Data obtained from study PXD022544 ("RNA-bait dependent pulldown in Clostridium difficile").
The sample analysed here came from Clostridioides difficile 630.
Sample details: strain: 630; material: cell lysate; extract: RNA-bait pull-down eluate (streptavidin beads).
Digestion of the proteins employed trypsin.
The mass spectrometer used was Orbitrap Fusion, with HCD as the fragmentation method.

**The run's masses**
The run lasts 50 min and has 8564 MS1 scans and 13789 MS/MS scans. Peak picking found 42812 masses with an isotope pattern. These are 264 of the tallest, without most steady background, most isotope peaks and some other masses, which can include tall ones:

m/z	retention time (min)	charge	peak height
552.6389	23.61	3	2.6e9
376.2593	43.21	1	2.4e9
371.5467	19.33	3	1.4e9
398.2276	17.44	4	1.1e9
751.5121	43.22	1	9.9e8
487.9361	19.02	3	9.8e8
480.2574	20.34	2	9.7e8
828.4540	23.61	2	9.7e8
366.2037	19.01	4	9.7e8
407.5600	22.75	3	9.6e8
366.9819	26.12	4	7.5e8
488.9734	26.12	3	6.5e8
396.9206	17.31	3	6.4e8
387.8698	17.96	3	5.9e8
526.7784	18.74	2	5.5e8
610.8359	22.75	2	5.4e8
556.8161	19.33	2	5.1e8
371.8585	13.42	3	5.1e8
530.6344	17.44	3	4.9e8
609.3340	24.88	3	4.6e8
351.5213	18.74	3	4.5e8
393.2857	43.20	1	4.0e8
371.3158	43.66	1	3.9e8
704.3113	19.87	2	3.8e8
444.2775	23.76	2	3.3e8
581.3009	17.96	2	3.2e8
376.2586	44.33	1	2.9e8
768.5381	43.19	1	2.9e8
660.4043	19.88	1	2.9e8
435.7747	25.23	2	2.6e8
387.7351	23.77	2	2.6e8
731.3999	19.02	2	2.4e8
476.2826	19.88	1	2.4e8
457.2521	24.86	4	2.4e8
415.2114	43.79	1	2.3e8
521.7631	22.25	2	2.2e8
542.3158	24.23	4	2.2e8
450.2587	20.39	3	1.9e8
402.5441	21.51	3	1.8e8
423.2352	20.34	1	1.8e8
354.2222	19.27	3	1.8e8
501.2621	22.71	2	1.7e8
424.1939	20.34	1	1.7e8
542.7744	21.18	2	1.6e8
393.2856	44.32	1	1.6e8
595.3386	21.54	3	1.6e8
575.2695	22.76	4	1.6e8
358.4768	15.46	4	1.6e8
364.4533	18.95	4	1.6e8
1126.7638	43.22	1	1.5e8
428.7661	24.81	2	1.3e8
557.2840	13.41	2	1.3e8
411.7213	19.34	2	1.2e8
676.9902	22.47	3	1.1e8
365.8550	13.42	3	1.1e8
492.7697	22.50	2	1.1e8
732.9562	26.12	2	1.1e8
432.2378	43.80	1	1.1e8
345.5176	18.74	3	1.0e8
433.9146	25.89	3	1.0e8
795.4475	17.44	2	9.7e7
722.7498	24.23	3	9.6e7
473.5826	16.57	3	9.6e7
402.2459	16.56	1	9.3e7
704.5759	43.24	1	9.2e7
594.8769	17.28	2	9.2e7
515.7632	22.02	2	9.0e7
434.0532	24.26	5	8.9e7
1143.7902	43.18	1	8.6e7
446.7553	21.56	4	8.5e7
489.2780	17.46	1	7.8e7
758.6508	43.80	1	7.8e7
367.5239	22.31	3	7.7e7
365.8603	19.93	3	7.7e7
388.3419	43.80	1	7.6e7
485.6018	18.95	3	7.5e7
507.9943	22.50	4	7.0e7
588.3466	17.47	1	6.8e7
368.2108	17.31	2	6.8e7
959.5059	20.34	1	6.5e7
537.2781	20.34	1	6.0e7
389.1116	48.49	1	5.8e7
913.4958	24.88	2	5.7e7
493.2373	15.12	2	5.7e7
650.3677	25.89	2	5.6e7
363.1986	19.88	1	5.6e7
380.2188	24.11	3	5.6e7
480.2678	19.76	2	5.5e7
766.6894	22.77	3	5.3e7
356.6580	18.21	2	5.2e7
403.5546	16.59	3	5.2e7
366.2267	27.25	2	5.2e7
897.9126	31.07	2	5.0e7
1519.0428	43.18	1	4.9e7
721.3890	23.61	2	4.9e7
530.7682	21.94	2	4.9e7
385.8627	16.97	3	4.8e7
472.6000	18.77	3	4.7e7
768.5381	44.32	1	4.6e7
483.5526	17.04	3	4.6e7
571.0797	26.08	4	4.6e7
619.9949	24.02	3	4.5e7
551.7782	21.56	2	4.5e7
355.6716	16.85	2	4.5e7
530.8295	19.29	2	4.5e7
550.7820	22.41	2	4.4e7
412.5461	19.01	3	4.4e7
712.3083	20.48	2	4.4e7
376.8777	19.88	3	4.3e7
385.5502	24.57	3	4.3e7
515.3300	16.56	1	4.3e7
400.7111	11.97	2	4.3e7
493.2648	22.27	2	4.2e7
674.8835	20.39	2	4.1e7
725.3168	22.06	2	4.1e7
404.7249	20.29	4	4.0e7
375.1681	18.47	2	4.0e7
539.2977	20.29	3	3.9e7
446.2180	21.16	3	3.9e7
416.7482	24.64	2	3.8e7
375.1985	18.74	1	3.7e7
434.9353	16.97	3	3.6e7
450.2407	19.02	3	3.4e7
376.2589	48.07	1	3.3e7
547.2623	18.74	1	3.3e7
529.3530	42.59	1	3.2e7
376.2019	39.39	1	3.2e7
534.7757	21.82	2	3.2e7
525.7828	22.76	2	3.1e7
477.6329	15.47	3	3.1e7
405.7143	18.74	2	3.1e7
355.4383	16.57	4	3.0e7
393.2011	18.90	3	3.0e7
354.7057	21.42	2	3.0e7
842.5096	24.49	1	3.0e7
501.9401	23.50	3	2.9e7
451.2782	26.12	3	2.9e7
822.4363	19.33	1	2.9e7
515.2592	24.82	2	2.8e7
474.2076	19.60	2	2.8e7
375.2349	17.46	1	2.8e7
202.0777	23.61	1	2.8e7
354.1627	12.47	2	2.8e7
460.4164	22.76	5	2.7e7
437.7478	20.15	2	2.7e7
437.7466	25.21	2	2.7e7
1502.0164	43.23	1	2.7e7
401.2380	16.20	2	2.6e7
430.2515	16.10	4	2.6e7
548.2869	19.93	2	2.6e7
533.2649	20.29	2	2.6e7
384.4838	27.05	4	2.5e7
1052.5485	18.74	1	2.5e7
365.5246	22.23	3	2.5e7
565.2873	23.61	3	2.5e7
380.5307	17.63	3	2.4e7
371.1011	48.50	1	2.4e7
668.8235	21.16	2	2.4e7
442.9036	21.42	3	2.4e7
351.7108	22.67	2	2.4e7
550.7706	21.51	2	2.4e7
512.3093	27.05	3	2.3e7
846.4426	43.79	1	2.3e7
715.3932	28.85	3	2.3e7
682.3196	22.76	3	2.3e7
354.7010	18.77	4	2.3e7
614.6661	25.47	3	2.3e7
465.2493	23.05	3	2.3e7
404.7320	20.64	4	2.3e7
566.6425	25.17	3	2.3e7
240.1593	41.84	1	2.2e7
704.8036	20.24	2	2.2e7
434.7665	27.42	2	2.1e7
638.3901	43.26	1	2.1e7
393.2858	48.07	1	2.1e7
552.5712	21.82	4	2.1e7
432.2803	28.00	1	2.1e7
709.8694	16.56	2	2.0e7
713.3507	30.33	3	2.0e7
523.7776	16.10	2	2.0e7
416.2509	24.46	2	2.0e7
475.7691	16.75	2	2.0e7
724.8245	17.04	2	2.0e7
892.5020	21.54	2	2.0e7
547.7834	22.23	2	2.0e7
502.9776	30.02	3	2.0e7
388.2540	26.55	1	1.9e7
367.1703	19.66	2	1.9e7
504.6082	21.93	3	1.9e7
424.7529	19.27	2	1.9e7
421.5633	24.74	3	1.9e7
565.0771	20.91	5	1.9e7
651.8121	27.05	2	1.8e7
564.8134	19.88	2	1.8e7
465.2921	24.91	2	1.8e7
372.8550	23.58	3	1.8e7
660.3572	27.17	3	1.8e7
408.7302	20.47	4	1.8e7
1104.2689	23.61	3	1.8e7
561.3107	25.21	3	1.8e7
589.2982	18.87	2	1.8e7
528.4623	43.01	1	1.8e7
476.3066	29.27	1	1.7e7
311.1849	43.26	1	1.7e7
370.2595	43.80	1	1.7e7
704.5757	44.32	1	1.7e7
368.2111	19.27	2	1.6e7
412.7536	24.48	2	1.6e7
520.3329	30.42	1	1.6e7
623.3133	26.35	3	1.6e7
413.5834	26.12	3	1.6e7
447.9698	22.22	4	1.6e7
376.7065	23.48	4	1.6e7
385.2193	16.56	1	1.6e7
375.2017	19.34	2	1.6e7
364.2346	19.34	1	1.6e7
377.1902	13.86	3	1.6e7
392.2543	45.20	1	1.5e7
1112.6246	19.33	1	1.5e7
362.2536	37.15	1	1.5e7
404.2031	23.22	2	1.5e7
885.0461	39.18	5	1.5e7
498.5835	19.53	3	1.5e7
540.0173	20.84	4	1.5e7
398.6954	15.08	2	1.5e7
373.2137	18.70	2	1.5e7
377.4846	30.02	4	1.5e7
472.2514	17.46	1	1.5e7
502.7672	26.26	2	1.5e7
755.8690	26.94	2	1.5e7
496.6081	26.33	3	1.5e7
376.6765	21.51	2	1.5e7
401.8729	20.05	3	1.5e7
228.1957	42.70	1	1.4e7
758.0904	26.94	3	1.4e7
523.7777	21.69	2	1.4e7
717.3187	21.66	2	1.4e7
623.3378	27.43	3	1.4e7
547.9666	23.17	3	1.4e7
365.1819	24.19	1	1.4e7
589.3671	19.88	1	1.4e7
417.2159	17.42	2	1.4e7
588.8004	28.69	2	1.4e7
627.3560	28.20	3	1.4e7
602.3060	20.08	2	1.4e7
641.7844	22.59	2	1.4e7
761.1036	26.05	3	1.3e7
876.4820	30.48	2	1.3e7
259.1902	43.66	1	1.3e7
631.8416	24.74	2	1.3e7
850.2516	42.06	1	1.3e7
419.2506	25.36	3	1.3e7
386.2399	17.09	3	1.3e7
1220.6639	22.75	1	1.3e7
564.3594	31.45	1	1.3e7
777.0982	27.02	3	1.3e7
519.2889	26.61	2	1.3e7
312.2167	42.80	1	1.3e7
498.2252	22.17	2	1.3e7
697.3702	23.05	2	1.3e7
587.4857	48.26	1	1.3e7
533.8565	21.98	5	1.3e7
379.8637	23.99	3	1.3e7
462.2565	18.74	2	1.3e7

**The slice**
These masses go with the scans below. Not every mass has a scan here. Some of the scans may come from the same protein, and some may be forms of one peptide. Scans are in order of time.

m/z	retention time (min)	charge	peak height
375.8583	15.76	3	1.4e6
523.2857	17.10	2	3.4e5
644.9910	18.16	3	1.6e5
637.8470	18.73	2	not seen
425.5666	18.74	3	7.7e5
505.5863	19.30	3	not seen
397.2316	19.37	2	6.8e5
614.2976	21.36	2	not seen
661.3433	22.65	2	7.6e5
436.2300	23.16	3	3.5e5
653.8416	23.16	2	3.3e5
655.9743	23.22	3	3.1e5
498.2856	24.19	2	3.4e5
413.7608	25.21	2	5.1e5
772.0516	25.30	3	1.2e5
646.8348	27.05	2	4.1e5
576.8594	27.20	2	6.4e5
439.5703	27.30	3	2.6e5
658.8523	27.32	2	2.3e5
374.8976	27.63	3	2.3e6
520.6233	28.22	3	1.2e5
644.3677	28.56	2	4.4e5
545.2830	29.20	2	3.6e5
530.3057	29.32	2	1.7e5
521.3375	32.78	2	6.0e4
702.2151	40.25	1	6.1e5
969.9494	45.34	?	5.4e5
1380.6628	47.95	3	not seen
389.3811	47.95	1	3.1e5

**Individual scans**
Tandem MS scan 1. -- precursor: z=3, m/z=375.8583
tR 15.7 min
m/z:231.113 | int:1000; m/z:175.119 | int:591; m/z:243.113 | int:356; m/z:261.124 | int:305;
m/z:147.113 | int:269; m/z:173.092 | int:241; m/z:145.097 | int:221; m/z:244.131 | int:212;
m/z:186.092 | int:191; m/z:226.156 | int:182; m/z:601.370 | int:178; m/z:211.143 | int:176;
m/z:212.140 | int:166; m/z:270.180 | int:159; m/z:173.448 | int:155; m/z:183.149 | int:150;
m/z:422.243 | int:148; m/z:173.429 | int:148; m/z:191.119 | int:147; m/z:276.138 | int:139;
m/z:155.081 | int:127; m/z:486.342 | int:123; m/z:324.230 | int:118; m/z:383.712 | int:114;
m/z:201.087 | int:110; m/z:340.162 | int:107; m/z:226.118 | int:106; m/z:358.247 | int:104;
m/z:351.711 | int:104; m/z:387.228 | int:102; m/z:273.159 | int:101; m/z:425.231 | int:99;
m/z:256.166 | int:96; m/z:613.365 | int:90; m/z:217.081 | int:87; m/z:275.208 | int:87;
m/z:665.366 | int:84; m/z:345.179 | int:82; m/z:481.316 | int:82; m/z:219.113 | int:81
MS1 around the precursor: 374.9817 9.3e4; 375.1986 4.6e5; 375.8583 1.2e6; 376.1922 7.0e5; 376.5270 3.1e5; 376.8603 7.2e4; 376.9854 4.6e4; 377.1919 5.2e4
Proposed sequence: no peptide assigned

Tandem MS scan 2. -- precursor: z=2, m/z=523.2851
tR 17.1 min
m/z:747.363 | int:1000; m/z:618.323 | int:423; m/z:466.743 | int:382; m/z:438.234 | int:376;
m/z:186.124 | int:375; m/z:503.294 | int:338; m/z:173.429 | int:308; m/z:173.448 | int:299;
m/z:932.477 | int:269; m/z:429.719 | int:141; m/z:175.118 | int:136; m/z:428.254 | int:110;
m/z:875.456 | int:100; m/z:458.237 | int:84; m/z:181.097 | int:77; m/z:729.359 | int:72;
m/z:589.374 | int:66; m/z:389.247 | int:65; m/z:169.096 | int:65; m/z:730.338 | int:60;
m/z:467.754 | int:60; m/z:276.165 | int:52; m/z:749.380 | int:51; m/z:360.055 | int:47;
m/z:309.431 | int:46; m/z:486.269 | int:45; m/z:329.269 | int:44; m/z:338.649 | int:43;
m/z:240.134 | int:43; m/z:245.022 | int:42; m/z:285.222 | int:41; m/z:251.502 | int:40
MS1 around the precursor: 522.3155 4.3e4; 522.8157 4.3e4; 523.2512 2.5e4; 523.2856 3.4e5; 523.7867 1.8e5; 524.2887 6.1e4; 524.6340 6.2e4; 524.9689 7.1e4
Proposed sequence: LGKEDNLTR - near certain
Peak identities: {"175.118": "y1", "276.165": "y2", "389.247": "y3", "503.294": "y4", "618.323": "y5", "747.363": "y6", "875.456": "y7", "438.234": "y7^2+", "932.477": "y8", "466.743": "y8^2+", "428.254": "b4", "486.269": "y4-NH3", "729.359": "y6-H2O", "730.338": "y6-NH3", "429.719": "y7-NH3^2+", "458.237": "y8-NH3^2+", "186.124": "GK internal"}

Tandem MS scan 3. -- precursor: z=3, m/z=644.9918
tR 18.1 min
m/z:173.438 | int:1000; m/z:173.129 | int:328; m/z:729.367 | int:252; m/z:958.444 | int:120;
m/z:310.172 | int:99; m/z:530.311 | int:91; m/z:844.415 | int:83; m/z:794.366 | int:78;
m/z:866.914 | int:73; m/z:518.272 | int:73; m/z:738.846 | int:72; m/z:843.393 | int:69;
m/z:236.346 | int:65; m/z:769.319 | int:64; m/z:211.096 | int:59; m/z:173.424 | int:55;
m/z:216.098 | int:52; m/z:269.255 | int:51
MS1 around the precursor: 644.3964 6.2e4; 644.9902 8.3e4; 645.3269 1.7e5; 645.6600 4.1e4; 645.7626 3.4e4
Proposed sequence: SLKQFENKDNPNAHYK - very likely
Peak identities: {"310.172": "y2", "518.272": "y4", "729.367": "y6", "958.444": "y8", "738.846": "y12^2+", "866.914": "y14^2+", "794.366": "y13-NH3^2+", "173.129": "a2"}

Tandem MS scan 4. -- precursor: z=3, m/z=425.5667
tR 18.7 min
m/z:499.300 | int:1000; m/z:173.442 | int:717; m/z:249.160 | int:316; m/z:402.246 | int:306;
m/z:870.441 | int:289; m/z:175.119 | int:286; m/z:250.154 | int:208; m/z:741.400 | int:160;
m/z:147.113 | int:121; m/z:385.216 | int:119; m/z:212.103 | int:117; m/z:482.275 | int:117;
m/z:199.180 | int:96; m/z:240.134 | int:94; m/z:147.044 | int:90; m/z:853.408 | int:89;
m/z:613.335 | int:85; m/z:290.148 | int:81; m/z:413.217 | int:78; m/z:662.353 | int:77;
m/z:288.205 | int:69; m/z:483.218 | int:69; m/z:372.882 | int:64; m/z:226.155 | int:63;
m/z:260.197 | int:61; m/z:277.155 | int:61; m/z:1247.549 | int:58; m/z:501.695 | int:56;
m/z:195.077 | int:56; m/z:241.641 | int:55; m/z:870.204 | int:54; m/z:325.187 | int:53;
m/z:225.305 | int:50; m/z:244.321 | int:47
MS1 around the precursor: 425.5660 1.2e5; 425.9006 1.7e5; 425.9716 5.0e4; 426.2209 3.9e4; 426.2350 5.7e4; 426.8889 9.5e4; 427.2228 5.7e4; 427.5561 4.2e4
Proposed sequence: YLKEQNPNIR - near certain
Peak identities: {"175.119": "y1", "288.205": "y2", "402.246": "y3", "499.300": "y4", "250.154": "y4^2+", "613.335": "y5", "741.400": "y6", "870.441": "y7", "277.155": "b2", "662.353": "b5", "385.216": "y3-NH3", "482.275": "y4-NH3", "241.641": "y4-NH3^2+", "853.408": "y7-NH3", "249.160": "a2", "212.103": "NP internal", "325.187": "PNI internal"}

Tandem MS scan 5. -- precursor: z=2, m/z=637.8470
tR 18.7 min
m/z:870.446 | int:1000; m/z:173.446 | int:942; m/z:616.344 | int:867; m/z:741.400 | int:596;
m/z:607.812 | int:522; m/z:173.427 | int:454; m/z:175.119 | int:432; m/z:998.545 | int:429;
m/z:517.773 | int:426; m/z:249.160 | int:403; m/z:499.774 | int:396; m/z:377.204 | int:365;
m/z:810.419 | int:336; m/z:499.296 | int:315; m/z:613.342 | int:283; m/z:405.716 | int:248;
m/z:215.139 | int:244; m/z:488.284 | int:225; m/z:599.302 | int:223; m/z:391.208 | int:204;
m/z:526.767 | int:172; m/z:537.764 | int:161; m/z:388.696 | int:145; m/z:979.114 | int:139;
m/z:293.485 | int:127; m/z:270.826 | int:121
The same neutral mass as scan 4, in a different charge state and at about the same time. Recurring here: that scan's y1, y4, y5, y6 and y7.
Proposed sequence: YLKEQNPNIR - near certain
Peak identities: {"175.119": "y1", "499.296": "y4", "613.342": "y5", "741.400": "y6", "870.446": "y7", "998.545": "y8", "499.774": "y8^2+", "388.696": "b6^2+", "249.160": "a2"}

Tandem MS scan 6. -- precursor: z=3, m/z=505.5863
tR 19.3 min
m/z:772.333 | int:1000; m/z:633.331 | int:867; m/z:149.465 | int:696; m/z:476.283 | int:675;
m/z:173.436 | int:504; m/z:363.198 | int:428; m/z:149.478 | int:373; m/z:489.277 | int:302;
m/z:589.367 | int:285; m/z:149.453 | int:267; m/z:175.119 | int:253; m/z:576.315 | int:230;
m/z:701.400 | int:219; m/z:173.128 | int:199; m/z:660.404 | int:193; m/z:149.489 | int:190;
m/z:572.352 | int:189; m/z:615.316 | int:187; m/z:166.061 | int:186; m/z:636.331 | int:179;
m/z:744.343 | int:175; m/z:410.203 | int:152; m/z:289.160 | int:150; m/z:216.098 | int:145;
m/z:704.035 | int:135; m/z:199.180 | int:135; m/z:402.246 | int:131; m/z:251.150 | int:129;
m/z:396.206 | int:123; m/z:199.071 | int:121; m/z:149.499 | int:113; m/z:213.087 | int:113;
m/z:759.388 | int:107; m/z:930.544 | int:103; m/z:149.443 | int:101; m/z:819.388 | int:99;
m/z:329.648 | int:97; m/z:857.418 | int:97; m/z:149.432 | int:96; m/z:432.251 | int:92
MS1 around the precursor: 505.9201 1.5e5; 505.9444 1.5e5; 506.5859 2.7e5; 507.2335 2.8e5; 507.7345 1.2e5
Proposed sequence: NEPDETKEAVINR - very likely
Peak identities: {"175.119": "y1", "289.160": "y2", "402.246": "y3", "572.352": "y5", "701.400": "y6", "930.544": "y8", "636.331": "y11^2+", "216.098": "a2"}

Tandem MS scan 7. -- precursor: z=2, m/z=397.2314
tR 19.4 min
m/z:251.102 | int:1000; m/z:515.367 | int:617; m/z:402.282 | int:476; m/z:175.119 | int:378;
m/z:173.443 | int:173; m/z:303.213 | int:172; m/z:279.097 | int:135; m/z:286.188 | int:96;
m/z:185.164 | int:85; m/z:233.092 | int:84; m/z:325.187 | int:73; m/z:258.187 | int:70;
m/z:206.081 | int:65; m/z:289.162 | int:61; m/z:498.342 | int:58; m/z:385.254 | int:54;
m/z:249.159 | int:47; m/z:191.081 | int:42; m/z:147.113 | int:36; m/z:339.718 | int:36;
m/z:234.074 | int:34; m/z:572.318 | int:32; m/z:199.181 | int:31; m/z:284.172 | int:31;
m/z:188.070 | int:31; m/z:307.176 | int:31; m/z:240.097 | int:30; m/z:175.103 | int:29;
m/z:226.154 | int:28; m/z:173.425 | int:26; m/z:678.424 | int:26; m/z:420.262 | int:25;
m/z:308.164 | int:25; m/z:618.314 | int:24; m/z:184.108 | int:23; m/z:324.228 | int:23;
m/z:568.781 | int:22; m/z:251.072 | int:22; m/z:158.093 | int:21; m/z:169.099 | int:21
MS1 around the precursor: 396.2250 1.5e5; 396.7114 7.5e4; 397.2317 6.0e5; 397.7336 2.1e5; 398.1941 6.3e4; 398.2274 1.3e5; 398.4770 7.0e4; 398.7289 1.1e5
Proposed sequence: unknown

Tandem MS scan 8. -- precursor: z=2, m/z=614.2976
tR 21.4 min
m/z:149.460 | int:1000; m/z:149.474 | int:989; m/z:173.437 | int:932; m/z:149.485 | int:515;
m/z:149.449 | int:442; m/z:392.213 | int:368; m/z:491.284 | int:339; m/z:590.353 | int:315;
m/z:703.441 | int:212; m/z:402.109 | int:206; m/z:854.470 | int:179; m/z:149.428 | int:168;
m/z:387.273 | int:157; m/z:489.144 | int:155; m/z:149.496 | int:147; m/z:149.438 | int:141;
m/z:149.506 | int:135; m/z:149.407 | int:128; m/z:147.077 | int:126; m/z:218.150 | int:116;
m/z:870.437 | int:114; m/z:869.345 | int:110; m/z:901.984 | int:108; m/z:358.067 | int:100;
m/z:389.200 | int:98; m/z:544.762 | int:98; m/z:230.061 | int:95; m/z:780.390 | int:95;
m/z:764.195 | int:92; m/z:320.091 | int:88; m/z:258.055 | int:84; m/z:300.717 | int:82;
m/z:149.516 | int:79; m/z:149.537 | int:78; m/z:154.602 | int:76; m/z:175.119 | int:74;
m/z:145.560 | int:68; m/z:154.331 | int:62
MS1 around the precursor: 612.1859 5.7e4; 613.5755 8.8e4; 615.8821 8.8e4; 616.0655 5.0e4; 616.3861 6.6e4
Proposed sequence: no confident match

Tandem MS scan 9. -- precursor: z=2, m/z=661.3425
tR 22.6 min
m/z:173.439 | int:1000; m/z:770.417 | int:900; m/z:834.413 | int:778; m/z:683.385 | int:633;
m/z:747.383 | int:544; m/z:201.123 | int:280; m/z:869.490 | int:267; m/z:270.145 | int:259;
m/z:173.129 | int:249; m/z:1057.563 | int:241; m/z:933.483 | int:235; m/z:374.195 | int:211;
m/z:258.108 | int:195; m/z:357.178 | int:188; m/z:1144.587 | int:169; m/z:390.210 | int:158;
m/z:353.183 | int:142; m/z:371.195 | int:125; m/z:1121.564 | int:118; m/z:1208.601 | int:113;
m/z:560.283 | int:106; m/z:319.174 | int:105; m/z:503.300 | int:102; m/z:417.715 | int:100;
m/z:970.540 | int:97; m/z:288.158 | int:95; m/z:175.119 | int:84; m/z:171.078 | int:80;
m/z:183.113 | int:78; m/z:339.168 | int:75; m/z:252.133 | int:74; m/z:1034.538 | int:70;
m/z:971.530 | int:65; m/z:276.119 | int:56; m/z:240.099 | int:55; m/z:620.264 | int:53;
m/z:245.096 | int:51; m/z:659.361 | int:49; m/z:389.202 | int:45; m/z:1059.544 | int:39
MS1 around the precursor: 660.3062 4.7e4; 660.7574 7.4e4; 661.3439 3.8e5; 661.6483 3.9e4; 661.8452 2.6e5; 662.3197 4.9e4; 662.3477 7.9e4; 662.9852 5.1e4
Proposed sequence: ISSTVSPM[+15.9949]IASGR - near certain
Peak identities: {"175.119": "y1", "319.174": "y3", "390.210": "y4", "503.300": "y5", "747.383": "y7", "374.195": "y7^2+", "834.413": "y8", "417.715": "y8^2+", "933.483": "y9", "1034.538": "y10", "1121.564": "y11", "1208.601": "y12", "201.123": "b2", "288.158": "b3", "389.202": "b4", "683.385": "y7-CH4SO", "770.417": "y8-CH4SO", "869.490": "y9-CH4SO", "970.540": "y10-CH4SO", "1057.563": "y11-CH4SO", "183.113": "b2-H2O", "270.145": "b3-H2O", "371.195": "b4-H2O", "173.129": "a2", "245.096": "PM[+15.9949] internal", "258.108": "SST-H2O internal", "276.119": "SST internal"}

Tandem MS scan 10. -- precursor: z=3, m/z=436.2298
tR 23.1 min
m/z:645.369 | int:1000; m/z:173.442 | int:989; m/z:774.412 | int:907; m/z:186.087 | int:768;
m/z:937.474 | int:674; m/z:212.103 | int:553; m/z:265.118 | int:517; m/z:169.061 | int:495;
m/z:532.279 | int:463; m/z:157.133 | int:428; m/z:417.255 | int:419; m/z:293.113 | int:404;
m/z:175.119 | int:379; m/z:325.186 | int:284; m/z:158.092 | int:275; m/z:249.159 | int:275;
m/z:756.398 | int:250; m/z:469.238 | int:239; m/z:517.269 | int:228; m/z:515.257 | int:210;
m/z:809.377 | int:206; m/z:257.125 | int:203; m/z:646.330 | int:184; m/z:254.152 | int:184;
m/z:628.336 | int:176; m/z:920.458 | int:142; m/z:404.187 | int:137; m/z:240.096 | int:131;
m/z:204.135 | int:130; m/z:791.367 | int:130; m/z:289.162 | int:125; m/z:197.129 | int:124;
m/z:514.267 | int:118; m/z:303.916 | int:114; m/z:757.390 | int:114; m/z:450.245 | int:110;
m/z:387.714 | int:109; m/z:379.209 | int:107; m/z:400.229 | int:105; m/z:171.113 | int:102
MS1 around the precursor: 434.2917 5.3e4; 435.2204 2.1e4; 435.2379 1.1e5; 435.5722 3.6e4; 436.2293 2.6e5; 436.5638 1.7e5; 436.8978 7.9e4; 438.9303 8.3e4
Proposed sequence: ANALYEIDRNK - near certain
Peak identities: {"417.255": "y3", "532.279": "y4", "645.369": "y5", "774.412": "y6", "387.714": "y6^2+", "937.474": "y7", "469.238": "y7^2+", "186.087": "b2", "257.125": "b3", "400.229": "y3-NH3", "628.336": "y5-NH3", "756.398": "y6-H2O", "517.269": "y8-NH3^2+", "169.061": "b2-NH3", "240.096": "b3-NH3", "515.257": "b5-H2O", "757.390": "b7-H2O", "158.092": "a2", "265.118": "YE-CO internal", "293.113": "YE internal"}

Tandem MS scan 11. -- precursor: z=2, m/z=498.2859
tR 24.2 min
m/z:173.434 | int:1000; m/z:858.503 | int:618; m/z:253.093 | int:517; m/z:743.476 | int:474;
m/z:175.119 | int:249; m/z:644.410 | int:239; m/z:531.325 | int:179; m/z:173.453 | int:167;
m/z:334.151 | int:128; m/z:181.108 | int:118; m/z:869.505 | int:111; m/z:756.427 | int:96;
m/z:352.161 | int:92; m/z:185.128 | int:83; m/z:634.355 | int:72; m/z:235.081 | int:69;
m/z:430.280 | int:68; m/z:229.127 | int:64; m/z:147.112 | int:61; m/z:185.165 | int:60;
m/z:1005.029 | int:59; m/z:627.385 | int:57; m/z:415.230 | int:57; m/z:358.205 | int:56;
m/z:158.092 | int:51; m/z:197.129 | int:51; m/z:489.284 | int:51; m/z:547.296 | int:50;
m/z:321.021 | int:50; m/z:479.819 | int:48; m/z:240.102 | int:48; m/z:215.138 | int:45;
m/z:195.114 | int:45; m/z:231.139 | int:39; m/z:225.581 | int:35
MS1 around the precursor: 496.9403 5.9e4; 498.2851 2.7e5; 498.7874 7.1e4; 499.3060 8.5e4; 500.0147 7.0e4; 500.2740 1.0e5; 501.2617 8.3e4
Proposed sequence: HDVLTAIAR - near certain
Peak identities: {"175.119": "y1", "430.280": "y4", "531.325": "y5", "644.410": "y6", "743.476": "y7", "858.503": "y8", "253.093": "b2", "352.161": "b3", "158.092": "y1-NH3", "229.127": "y2-NH3", "627.385": "y6-NH3", "235.081": "b2-H2O", "334.151": "b3-H2O", "489.284": "parent-H2O^2+", "185.128": "AI internal", "197.129": "LT-H2O internal", "215.138": "LT internal"}

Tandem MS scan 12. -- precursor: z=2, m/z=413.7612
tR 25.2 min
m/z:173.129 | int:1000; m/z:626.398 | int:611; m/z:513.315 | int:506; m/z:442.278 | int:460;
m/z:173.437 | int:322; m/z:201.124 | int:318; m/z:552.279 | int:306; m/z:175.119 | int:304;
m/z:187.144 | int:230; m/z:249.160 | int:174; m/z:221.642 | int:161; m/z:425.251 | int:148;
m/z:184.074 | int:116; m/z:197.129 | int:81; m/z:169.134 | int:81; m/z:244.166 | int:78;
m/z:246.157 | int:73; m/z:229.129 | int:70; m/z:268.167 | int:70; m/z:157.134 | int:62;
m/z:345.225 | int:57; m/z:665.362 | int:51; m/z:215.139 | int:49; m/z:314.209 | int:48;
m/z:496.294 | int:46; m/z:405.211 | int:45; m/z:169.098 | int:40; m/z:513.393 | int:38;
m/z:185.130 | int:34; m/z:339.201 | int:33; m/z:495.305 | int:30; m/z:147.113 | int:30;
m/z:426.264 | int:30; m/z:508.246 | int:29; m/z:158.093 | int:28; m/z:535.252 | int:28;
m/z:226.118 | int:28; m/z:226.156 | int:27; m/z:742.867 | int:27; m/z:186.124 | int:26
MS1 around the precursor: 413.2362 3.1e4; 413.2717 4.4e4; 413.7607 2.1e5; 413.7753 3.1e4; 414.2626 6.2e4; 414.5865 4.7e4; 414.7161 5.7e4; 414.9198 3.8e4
Proposed sequence: SLIAPVAR - near certain
Peak identities: {"175.119": "y1", "246.157": "y2", "345.225": "y3", "442.278": "y4", "221.642": "y4^2+", "513.315": "y5", "626.398": "y6", "201.124": "b2", "314.209": "b3", "158.093": "y1-NH3", "229.129": "y2-NH3", "425.251": "y4-NH3", "173.129": "a2", "157.134": "IA-CO internal", "169.098": "AP internal", "169.134": "PV-CO internal", "185.130": "IA internal", "197.129": "PV internal", "268.167": "APV internal", "339.201": "APVA internal"}

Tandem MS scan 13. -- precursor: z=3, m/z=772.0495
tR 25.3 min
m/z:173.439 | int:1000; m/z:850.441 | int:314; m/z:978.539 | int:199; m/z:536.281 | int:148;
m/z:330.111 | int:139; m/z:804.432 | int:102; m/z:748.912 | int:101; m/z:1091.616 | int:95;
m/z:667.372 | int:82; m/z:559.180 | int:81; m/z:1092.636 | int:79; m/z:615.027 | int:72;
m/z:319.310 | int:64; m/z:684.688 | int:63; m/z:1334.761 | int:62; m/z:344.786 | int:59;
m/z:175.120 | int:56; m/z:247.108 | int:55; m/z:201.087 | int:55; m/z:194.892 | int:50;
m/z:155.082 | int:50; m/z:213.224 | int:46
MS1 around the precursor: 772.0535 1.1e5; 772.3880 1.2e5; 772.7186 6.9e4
Proposed sequence: EAM[+15.9949]DNIQYEIIKGEKPTYR - very likely
Peak identities: {"175.120": "y1", "536.281": "y4", "850.441": "y7", "978.539": "y8", "1091.616": "y9", "667.372": "y11^2+", "748.912": "y12^2+", "201.087": "b2", "804.432": "y13-NH3^2+", "330.111": "b3-H2O", "559.180": "b5-H2O"}

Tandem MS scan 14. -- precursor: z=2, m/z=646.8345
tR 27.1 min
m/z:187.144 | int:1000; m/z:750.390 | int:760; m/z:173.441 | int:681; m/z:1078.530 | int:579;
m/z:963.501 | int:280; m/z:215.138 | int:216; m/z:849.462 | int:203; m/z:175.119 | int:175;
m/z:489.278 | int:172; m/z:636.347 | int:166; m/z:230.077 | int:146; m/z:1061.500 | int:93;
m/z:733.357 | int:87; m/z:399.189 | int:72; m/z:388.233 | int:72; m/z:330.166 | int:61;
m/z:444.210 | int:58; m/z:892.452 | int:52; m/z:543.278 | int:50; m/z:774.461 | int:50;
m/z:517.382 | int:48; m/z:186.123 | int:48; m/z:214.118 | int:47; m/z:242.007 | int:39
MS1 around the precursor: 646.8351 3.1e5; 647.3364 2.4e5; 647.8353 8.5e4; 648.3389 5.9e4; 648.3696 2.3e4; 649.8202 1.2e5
Proposed sequence: TLDNVNFTNVR - near certain
Peak identities: {"175.119": "y1", "388.233": "y3", "489.278": "y4", "636.347": "y5", "750.390": "y6", "849.462": "y7", "963.501": "y8", "1078.530": "y9", "215.138": "b2", "330.166": "b3", "444.210": "b4", "543.278": "b5", "733.357": "y6-NH3", "1061.500": "y9-NH3", "187.144": "a2", "186.123": "NV-CO internal", "214.118": "NV internal", "230.077": "DN internal"}

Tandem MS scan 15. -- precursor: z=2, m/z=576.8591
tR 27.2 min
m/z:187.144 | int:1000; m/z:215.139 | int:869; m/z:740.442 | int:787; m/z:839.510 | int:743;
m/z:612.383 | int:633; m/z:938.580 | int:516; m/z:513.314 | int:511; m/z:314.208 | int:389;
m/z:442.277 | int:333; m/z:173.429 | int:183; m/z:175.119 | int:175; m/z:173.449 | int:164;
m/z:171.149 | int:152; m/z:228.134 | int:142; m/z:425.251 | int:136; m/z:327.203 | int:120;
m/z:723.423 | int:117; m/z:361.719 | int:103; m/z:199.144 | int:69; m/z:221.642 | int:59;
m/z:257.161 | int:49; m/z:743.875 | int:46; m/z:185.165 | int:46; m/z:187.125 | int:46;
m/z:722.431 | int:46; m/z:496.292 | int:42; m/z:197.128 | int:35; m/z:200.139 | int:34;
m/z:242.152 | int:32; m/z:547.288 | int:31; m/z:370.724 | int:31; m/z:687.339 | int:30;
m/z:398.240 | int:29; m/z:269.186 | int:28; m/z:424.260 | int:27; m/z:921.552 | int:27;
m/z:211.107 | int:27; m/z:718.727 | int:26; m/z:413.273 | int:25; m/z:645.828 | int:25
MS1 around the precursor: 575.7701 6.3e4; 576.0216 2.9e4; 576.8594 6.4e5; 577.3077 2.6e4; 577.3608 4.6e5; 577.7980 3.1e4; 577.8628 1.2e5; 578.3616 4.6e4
Proposed sequence: TIVVQVAPAVR - near certain
Peak identities: {"175.119": "y1", "442.277": "y4", "513.314": "y5", "257.161": "y5^2+", "612.383": "y6", "740.442": "y7", "370.724": "y7^2+", "839.510": "y8", "938.580": "y9", "215.139": "b2", "314.208": "b3", "413.273": "b4", "425.251": "y4-NH3", "496.292": "y5-NH3", "921.552": "y9-NH3", "197.128": "b2-H2O", "187.144": "a2", "171.149": "VV-CO internal", "199.144": "VV internal", "200.139": "VQ-CO internal", "228.134": "VQ internal", "327.203": "VVQ internal", "398.240": "VQVA internal"}

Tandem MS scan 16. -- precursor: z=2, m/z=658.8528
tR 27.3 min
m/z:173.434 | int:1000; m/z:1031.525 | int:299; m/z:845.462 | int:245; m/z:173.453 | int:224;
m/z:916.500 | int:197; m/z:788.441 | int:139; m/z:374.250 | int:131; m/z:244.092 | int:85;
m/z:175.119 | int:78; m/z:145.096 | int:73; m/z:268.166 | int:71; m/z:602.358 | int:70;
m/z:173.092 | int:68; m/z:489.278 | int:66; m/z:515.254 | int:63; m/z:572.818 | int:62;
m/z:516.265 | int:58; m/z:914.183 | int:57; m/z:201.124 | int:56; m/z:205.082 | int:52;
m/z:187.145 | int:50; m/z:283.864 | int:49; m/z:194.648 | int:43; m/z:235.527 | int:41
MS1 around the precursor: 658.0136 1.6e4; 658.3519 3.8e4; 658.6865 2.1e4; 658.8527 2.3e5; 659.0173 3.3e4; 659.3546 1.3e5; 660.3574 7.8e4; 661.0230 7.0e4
Proposed sequence: ATIDAGWLDKAR - near certain
Peak identities: {"175.119": "y1", "374.250": "y3", "489.278": "y4", "602.358": "y5", "788.441": "y6", "845.462": "y7", "916.500": "y8", "1031.525": "y9", "516.265": "y9^2+", "173.092": "b2", "268.166": "b3-H2O", "145.096": "a2", "244.092": "DAG internal"}

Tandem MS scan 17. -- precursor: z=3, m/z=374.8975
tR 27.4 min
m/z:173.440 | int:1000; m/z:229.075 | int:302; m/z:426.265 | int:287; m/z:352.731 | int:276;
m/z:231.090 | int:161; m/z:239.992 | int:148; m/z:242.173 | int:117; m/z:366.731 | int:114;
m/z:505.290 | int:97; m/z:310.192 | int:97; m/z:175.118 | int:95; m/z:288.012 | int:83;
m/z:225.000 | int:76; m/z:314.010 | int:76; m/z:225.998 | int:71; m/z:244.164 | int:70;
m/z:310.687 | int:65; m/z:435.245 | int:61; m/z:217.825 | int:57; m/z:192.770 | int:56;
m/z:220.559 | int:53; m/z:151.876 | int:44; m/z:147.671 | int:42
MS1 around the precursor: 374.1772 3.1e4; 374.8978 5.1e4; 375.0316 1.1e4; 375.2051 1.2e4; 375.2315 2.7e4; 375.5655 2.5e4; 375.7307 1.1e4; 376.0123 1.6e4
Proposed sequence: unassigned

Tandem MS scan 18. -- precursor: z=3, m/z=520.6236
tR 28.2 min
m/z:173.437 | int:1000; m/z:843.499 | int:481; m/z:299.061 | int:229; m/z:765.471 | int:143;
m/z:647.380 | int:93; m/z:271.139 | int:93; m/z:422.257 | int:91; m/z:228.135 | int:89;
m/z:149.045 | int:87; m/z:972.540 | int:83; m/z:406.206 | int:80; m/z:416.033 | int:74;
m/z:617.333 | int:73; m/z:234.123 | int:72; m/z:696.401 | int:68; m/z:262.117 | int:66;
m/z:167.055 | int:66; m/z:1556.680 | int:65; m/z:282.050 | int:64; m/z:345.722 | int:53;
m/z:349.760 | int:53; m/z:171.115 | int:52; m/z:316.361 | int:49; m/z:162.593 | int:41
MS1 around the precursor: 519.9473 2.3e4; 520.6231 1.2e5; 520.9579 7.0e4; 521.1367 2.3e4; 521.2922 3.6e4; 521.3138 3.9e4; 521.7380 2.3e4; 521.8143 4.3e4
Proposed sequence: GIGVNFEPVKISGSR - near certain
Peak identities: {"406.206": "y4", "647.380": "y6", "843.499": "y8", "422.257": "y8^2+", "972.540": "y9", "617.333": "y11^2+", "171.115": "b2", "228.135": "b3", "271.139": "GVN internal"}

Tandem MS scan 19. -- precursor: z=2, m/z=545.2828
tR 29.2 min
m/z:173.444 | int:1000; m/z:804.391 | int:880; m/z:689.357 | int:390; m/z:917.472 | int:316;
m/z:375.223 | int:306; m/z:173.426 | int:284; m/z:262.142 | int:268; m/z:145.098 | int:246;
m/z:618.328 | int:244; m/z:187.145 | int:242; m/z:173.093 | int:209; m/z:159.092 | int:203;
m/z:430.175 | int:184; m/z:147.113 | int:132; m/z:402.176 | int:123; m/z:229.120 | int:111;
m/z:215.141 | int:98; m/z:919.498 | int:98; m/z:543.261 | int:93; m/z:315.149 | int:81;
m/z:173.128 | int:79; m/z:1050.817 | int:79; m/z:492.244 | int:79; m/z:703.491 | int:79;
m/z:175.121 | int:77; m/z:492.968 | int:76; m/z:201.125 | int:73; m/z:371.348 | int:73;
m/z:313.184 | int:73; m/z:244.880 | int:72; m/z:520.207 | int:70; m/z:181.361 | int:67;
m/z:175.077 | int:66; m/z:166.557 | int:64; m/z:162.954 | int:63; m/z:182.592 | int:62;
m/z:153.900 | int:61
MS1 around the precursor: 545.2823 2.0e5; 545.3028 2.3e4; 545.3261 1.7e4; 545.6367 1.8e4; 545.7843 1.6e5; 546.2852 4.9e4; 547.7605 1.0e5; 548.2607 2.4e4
Compared with scan 16, this peptide measures about 227.14 Da lighter. The peaks in common include scan 16's b2. Moved by the same mass: scan 16's y3 to 147.113 (y1 here), y4 to 262.142 (y2 here), y5 to 375.223 (y3 here), y7 to 618.328 (y5 here), y8 to 689.357 (y6 here).
Proposed sequence: ATIDAGWLDK - near certain
Peak identities: {"147.113": "y1", "262.142": "y2", "375.223": "y3", "618.328": "y5", "689.357": "y6", "804.391": "y7", "917.472": "y8", "173.093": "b2", "145.098": "a2", "187.145": "TI-CO internal", "201.125": "ID-CO internal", "215.141": "TI internal", "229.120": "ID internal", "430.175": "DAGW internal", "159.092": "W immonium"}

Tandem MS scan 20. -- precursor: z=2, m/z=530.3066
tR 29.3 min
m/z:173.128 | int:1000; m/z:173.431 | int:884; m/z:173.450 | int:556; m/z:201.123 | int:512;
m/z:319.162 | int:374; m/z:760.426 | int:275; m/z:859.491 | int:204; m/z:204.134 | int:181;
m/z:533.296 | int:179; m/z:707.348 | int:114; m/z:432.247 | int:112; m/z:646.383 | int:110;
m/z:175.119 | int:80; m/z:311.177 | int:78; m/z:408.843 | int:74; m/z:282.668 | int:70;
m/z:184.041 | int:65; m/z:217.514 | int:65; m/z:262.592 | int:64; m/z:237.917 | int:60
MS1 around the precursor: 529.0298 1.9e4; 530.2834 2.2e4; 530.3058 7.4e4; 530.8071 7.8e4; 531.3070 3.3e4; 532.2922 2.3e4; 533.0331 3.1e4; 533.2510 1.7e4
Proposed sequence: SLVNLTIN[+0.9840]GK - near certain
Peak identities: {"204.134": "y2", "319.162": "y3", "432.247": "y4", "533.296": "y5", "646.383": "y6", "760.426": "y7", "859.491": "y8", "201.123": "b2", "173.128": "a2"}

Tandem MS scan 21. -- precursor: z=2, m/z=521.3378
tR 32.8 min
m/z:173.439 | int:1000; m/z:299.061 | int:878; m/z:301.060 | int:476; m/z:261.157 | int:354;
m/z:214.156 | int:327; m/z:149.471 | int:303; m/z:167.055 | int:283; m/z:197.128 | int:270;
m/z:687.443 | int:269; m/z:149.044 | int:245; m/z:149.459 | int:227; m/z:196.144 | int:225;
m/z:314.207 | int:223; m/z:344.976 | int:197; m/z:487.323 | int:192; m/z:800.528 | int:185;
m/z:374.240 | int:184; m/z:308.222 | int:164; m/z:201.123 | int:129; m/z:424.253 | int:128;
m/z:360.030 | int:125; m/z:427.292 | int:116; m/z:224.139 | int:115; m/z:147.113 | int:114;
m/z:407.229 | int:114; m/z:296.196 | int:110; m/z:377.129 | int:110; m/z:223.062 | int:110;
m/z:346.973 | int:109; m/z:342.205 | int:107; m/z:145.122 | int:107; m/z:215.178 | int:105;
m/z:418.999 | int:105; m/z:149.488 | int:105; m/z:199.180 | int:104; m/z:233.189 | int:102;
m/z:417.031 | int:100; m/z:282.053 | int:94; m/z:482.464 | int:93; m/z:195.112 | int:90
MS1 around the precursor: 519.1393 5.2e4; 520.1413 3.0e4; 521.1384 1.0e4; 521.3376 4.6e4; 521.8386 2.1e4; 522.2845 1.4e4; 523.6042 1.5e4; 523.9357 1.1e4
Proposed sequence: QIISILLNK - very likely
Peak identities: {"147.113": "y1", "261.157": "y2", "374.240": "y3", "487.323": "y4", "687.443": "y6", "800.528": "y7", "224.139": "b2-H2O", "424.253": "b4-H2O", "214.156": "a2", "296.196": "IIS-H2O internal", "314.207": "IIS internal", "427.292": "IISI internal"}

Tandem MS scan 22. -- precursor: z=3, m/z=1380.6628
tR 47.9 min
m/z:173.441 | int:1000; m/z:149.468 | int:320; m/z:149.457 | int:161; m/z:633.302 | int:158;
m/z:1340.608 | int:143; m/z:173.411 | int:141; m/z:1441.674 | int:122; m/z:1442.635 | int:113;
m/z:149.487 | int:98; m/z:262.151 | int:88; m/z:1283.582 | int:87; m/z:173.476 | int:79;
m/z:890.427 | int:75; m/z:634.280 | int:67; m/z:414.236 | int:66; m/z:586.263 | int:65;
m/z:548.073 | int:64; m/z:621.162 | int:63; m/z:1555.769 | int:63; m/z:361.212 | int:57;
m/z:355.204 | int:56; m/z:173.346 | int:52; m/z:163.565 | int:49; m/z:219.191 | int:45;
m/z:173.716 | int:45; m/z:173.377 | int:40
Proposed sequence: unidentified

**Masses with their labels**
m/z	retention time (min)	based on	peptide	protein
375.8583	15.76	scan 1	unknown	-
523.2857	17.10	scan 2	LGKEDNLTR	Iron-dependent hydrogenase (Q18A87)
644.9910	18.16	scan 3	SLKQFENKDNPNAHYK	cysK
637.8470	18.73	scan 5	YLKEQNPNIR	cysK
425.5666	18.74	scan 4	YLKEQNPNIR	cysK
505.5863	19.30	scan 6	NEPDETKEAVINR	etfA3
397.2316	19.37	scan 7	unknown	-
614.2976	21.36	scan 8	unknown	-
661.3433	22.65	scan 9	ISSTVSPM[+15.9949]IASGR	Iron-dependent hydrogenase (Q18A87)
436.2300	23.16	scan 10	ANALYEIDRNK	Iron-only hydrogenase, catalytic subunit HymC-like (Q180Q5)
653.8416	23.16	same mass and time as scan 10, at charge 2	ANALYEIDRNK	Iron-only hydrogenase, catalytic subunit HymC-like (Q180Q5)
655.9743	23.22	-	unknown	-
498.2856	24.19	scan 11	HDVLTAIAR	Iron-dependent hydrogenase (Q18A87)
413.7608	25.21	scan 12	SLIAPVAR	Iron-dependent hydrogenase (Q18A87)
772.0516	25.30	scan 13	EAM[+15.9949]DNIQYEIIKGEKPTYR	Iron-dependent hydrogenase (Q18A87)
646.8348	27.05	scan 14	TLDNVNFTNVR	Iron-only hydrogenase, catalytic subunit HymC-like (Q180Q5)
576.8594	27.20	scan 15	TIVVQVAPAVR	Iron-only hydrogenase, catalytic subunit HymC-like (Q180Q5)
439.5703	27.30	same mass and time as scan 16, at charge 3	ATIDAGWLDKAR	etfA3
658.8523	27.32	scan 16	ATIDAGWLDKAR	etfA3
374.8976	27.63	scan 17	unknown	-
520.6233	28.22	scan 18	GIGVNFEPVKISGSR	Iron-dependent hydrogenase (Q18A87)
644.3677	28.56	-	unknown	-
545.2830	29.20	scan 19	ATIDAGWLDK	etfA3
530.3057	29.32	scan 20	SLVNLTIN[+0.9840]GK	Iron-only hydrogenase, catalytic subunit HymC-like (Q180Q5)
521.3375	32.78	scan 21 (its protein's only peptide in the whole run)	QIISILLNK	site-specific DNA-methyltransferase (adenine-specific) (Q183J3) (rests on one peptide)
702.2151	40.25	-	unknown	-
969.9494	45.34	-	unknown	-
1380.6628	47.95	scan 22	unknown	-
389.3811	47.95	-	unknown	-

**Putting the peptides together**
- Scans 2, 9, 11, 12, 13 and 18: 6 peptides of Iron-dependent hydrogenase (CD630_08930, Q18A87). These scans cover residues 13-49, 208-215, 308-320 and 409-423 of its 496 residues.
- Scans 3, 4 and 5: 2 peptides of Cysteine synthase (cysK, Q186F0). These scans cover residues 141-156 and 188-197 of its 302 residues.
- Scans 6, 16 and 19: 3 peptides of Electron transfer flavoprotein subunit alpha (etfA3, Q18AQ5). These scans cover residues 167-179 and 244-255 of its 336 residues.
- Scans 10, 14, 15 and 20: 4 peptides of Iron-only hydrogenase, catalytic subunit HymC-like (CD630_34070, Q180Q5). These scans cover residues 2-11, 228-238, 444-454 and 528-538 of its 593 residues.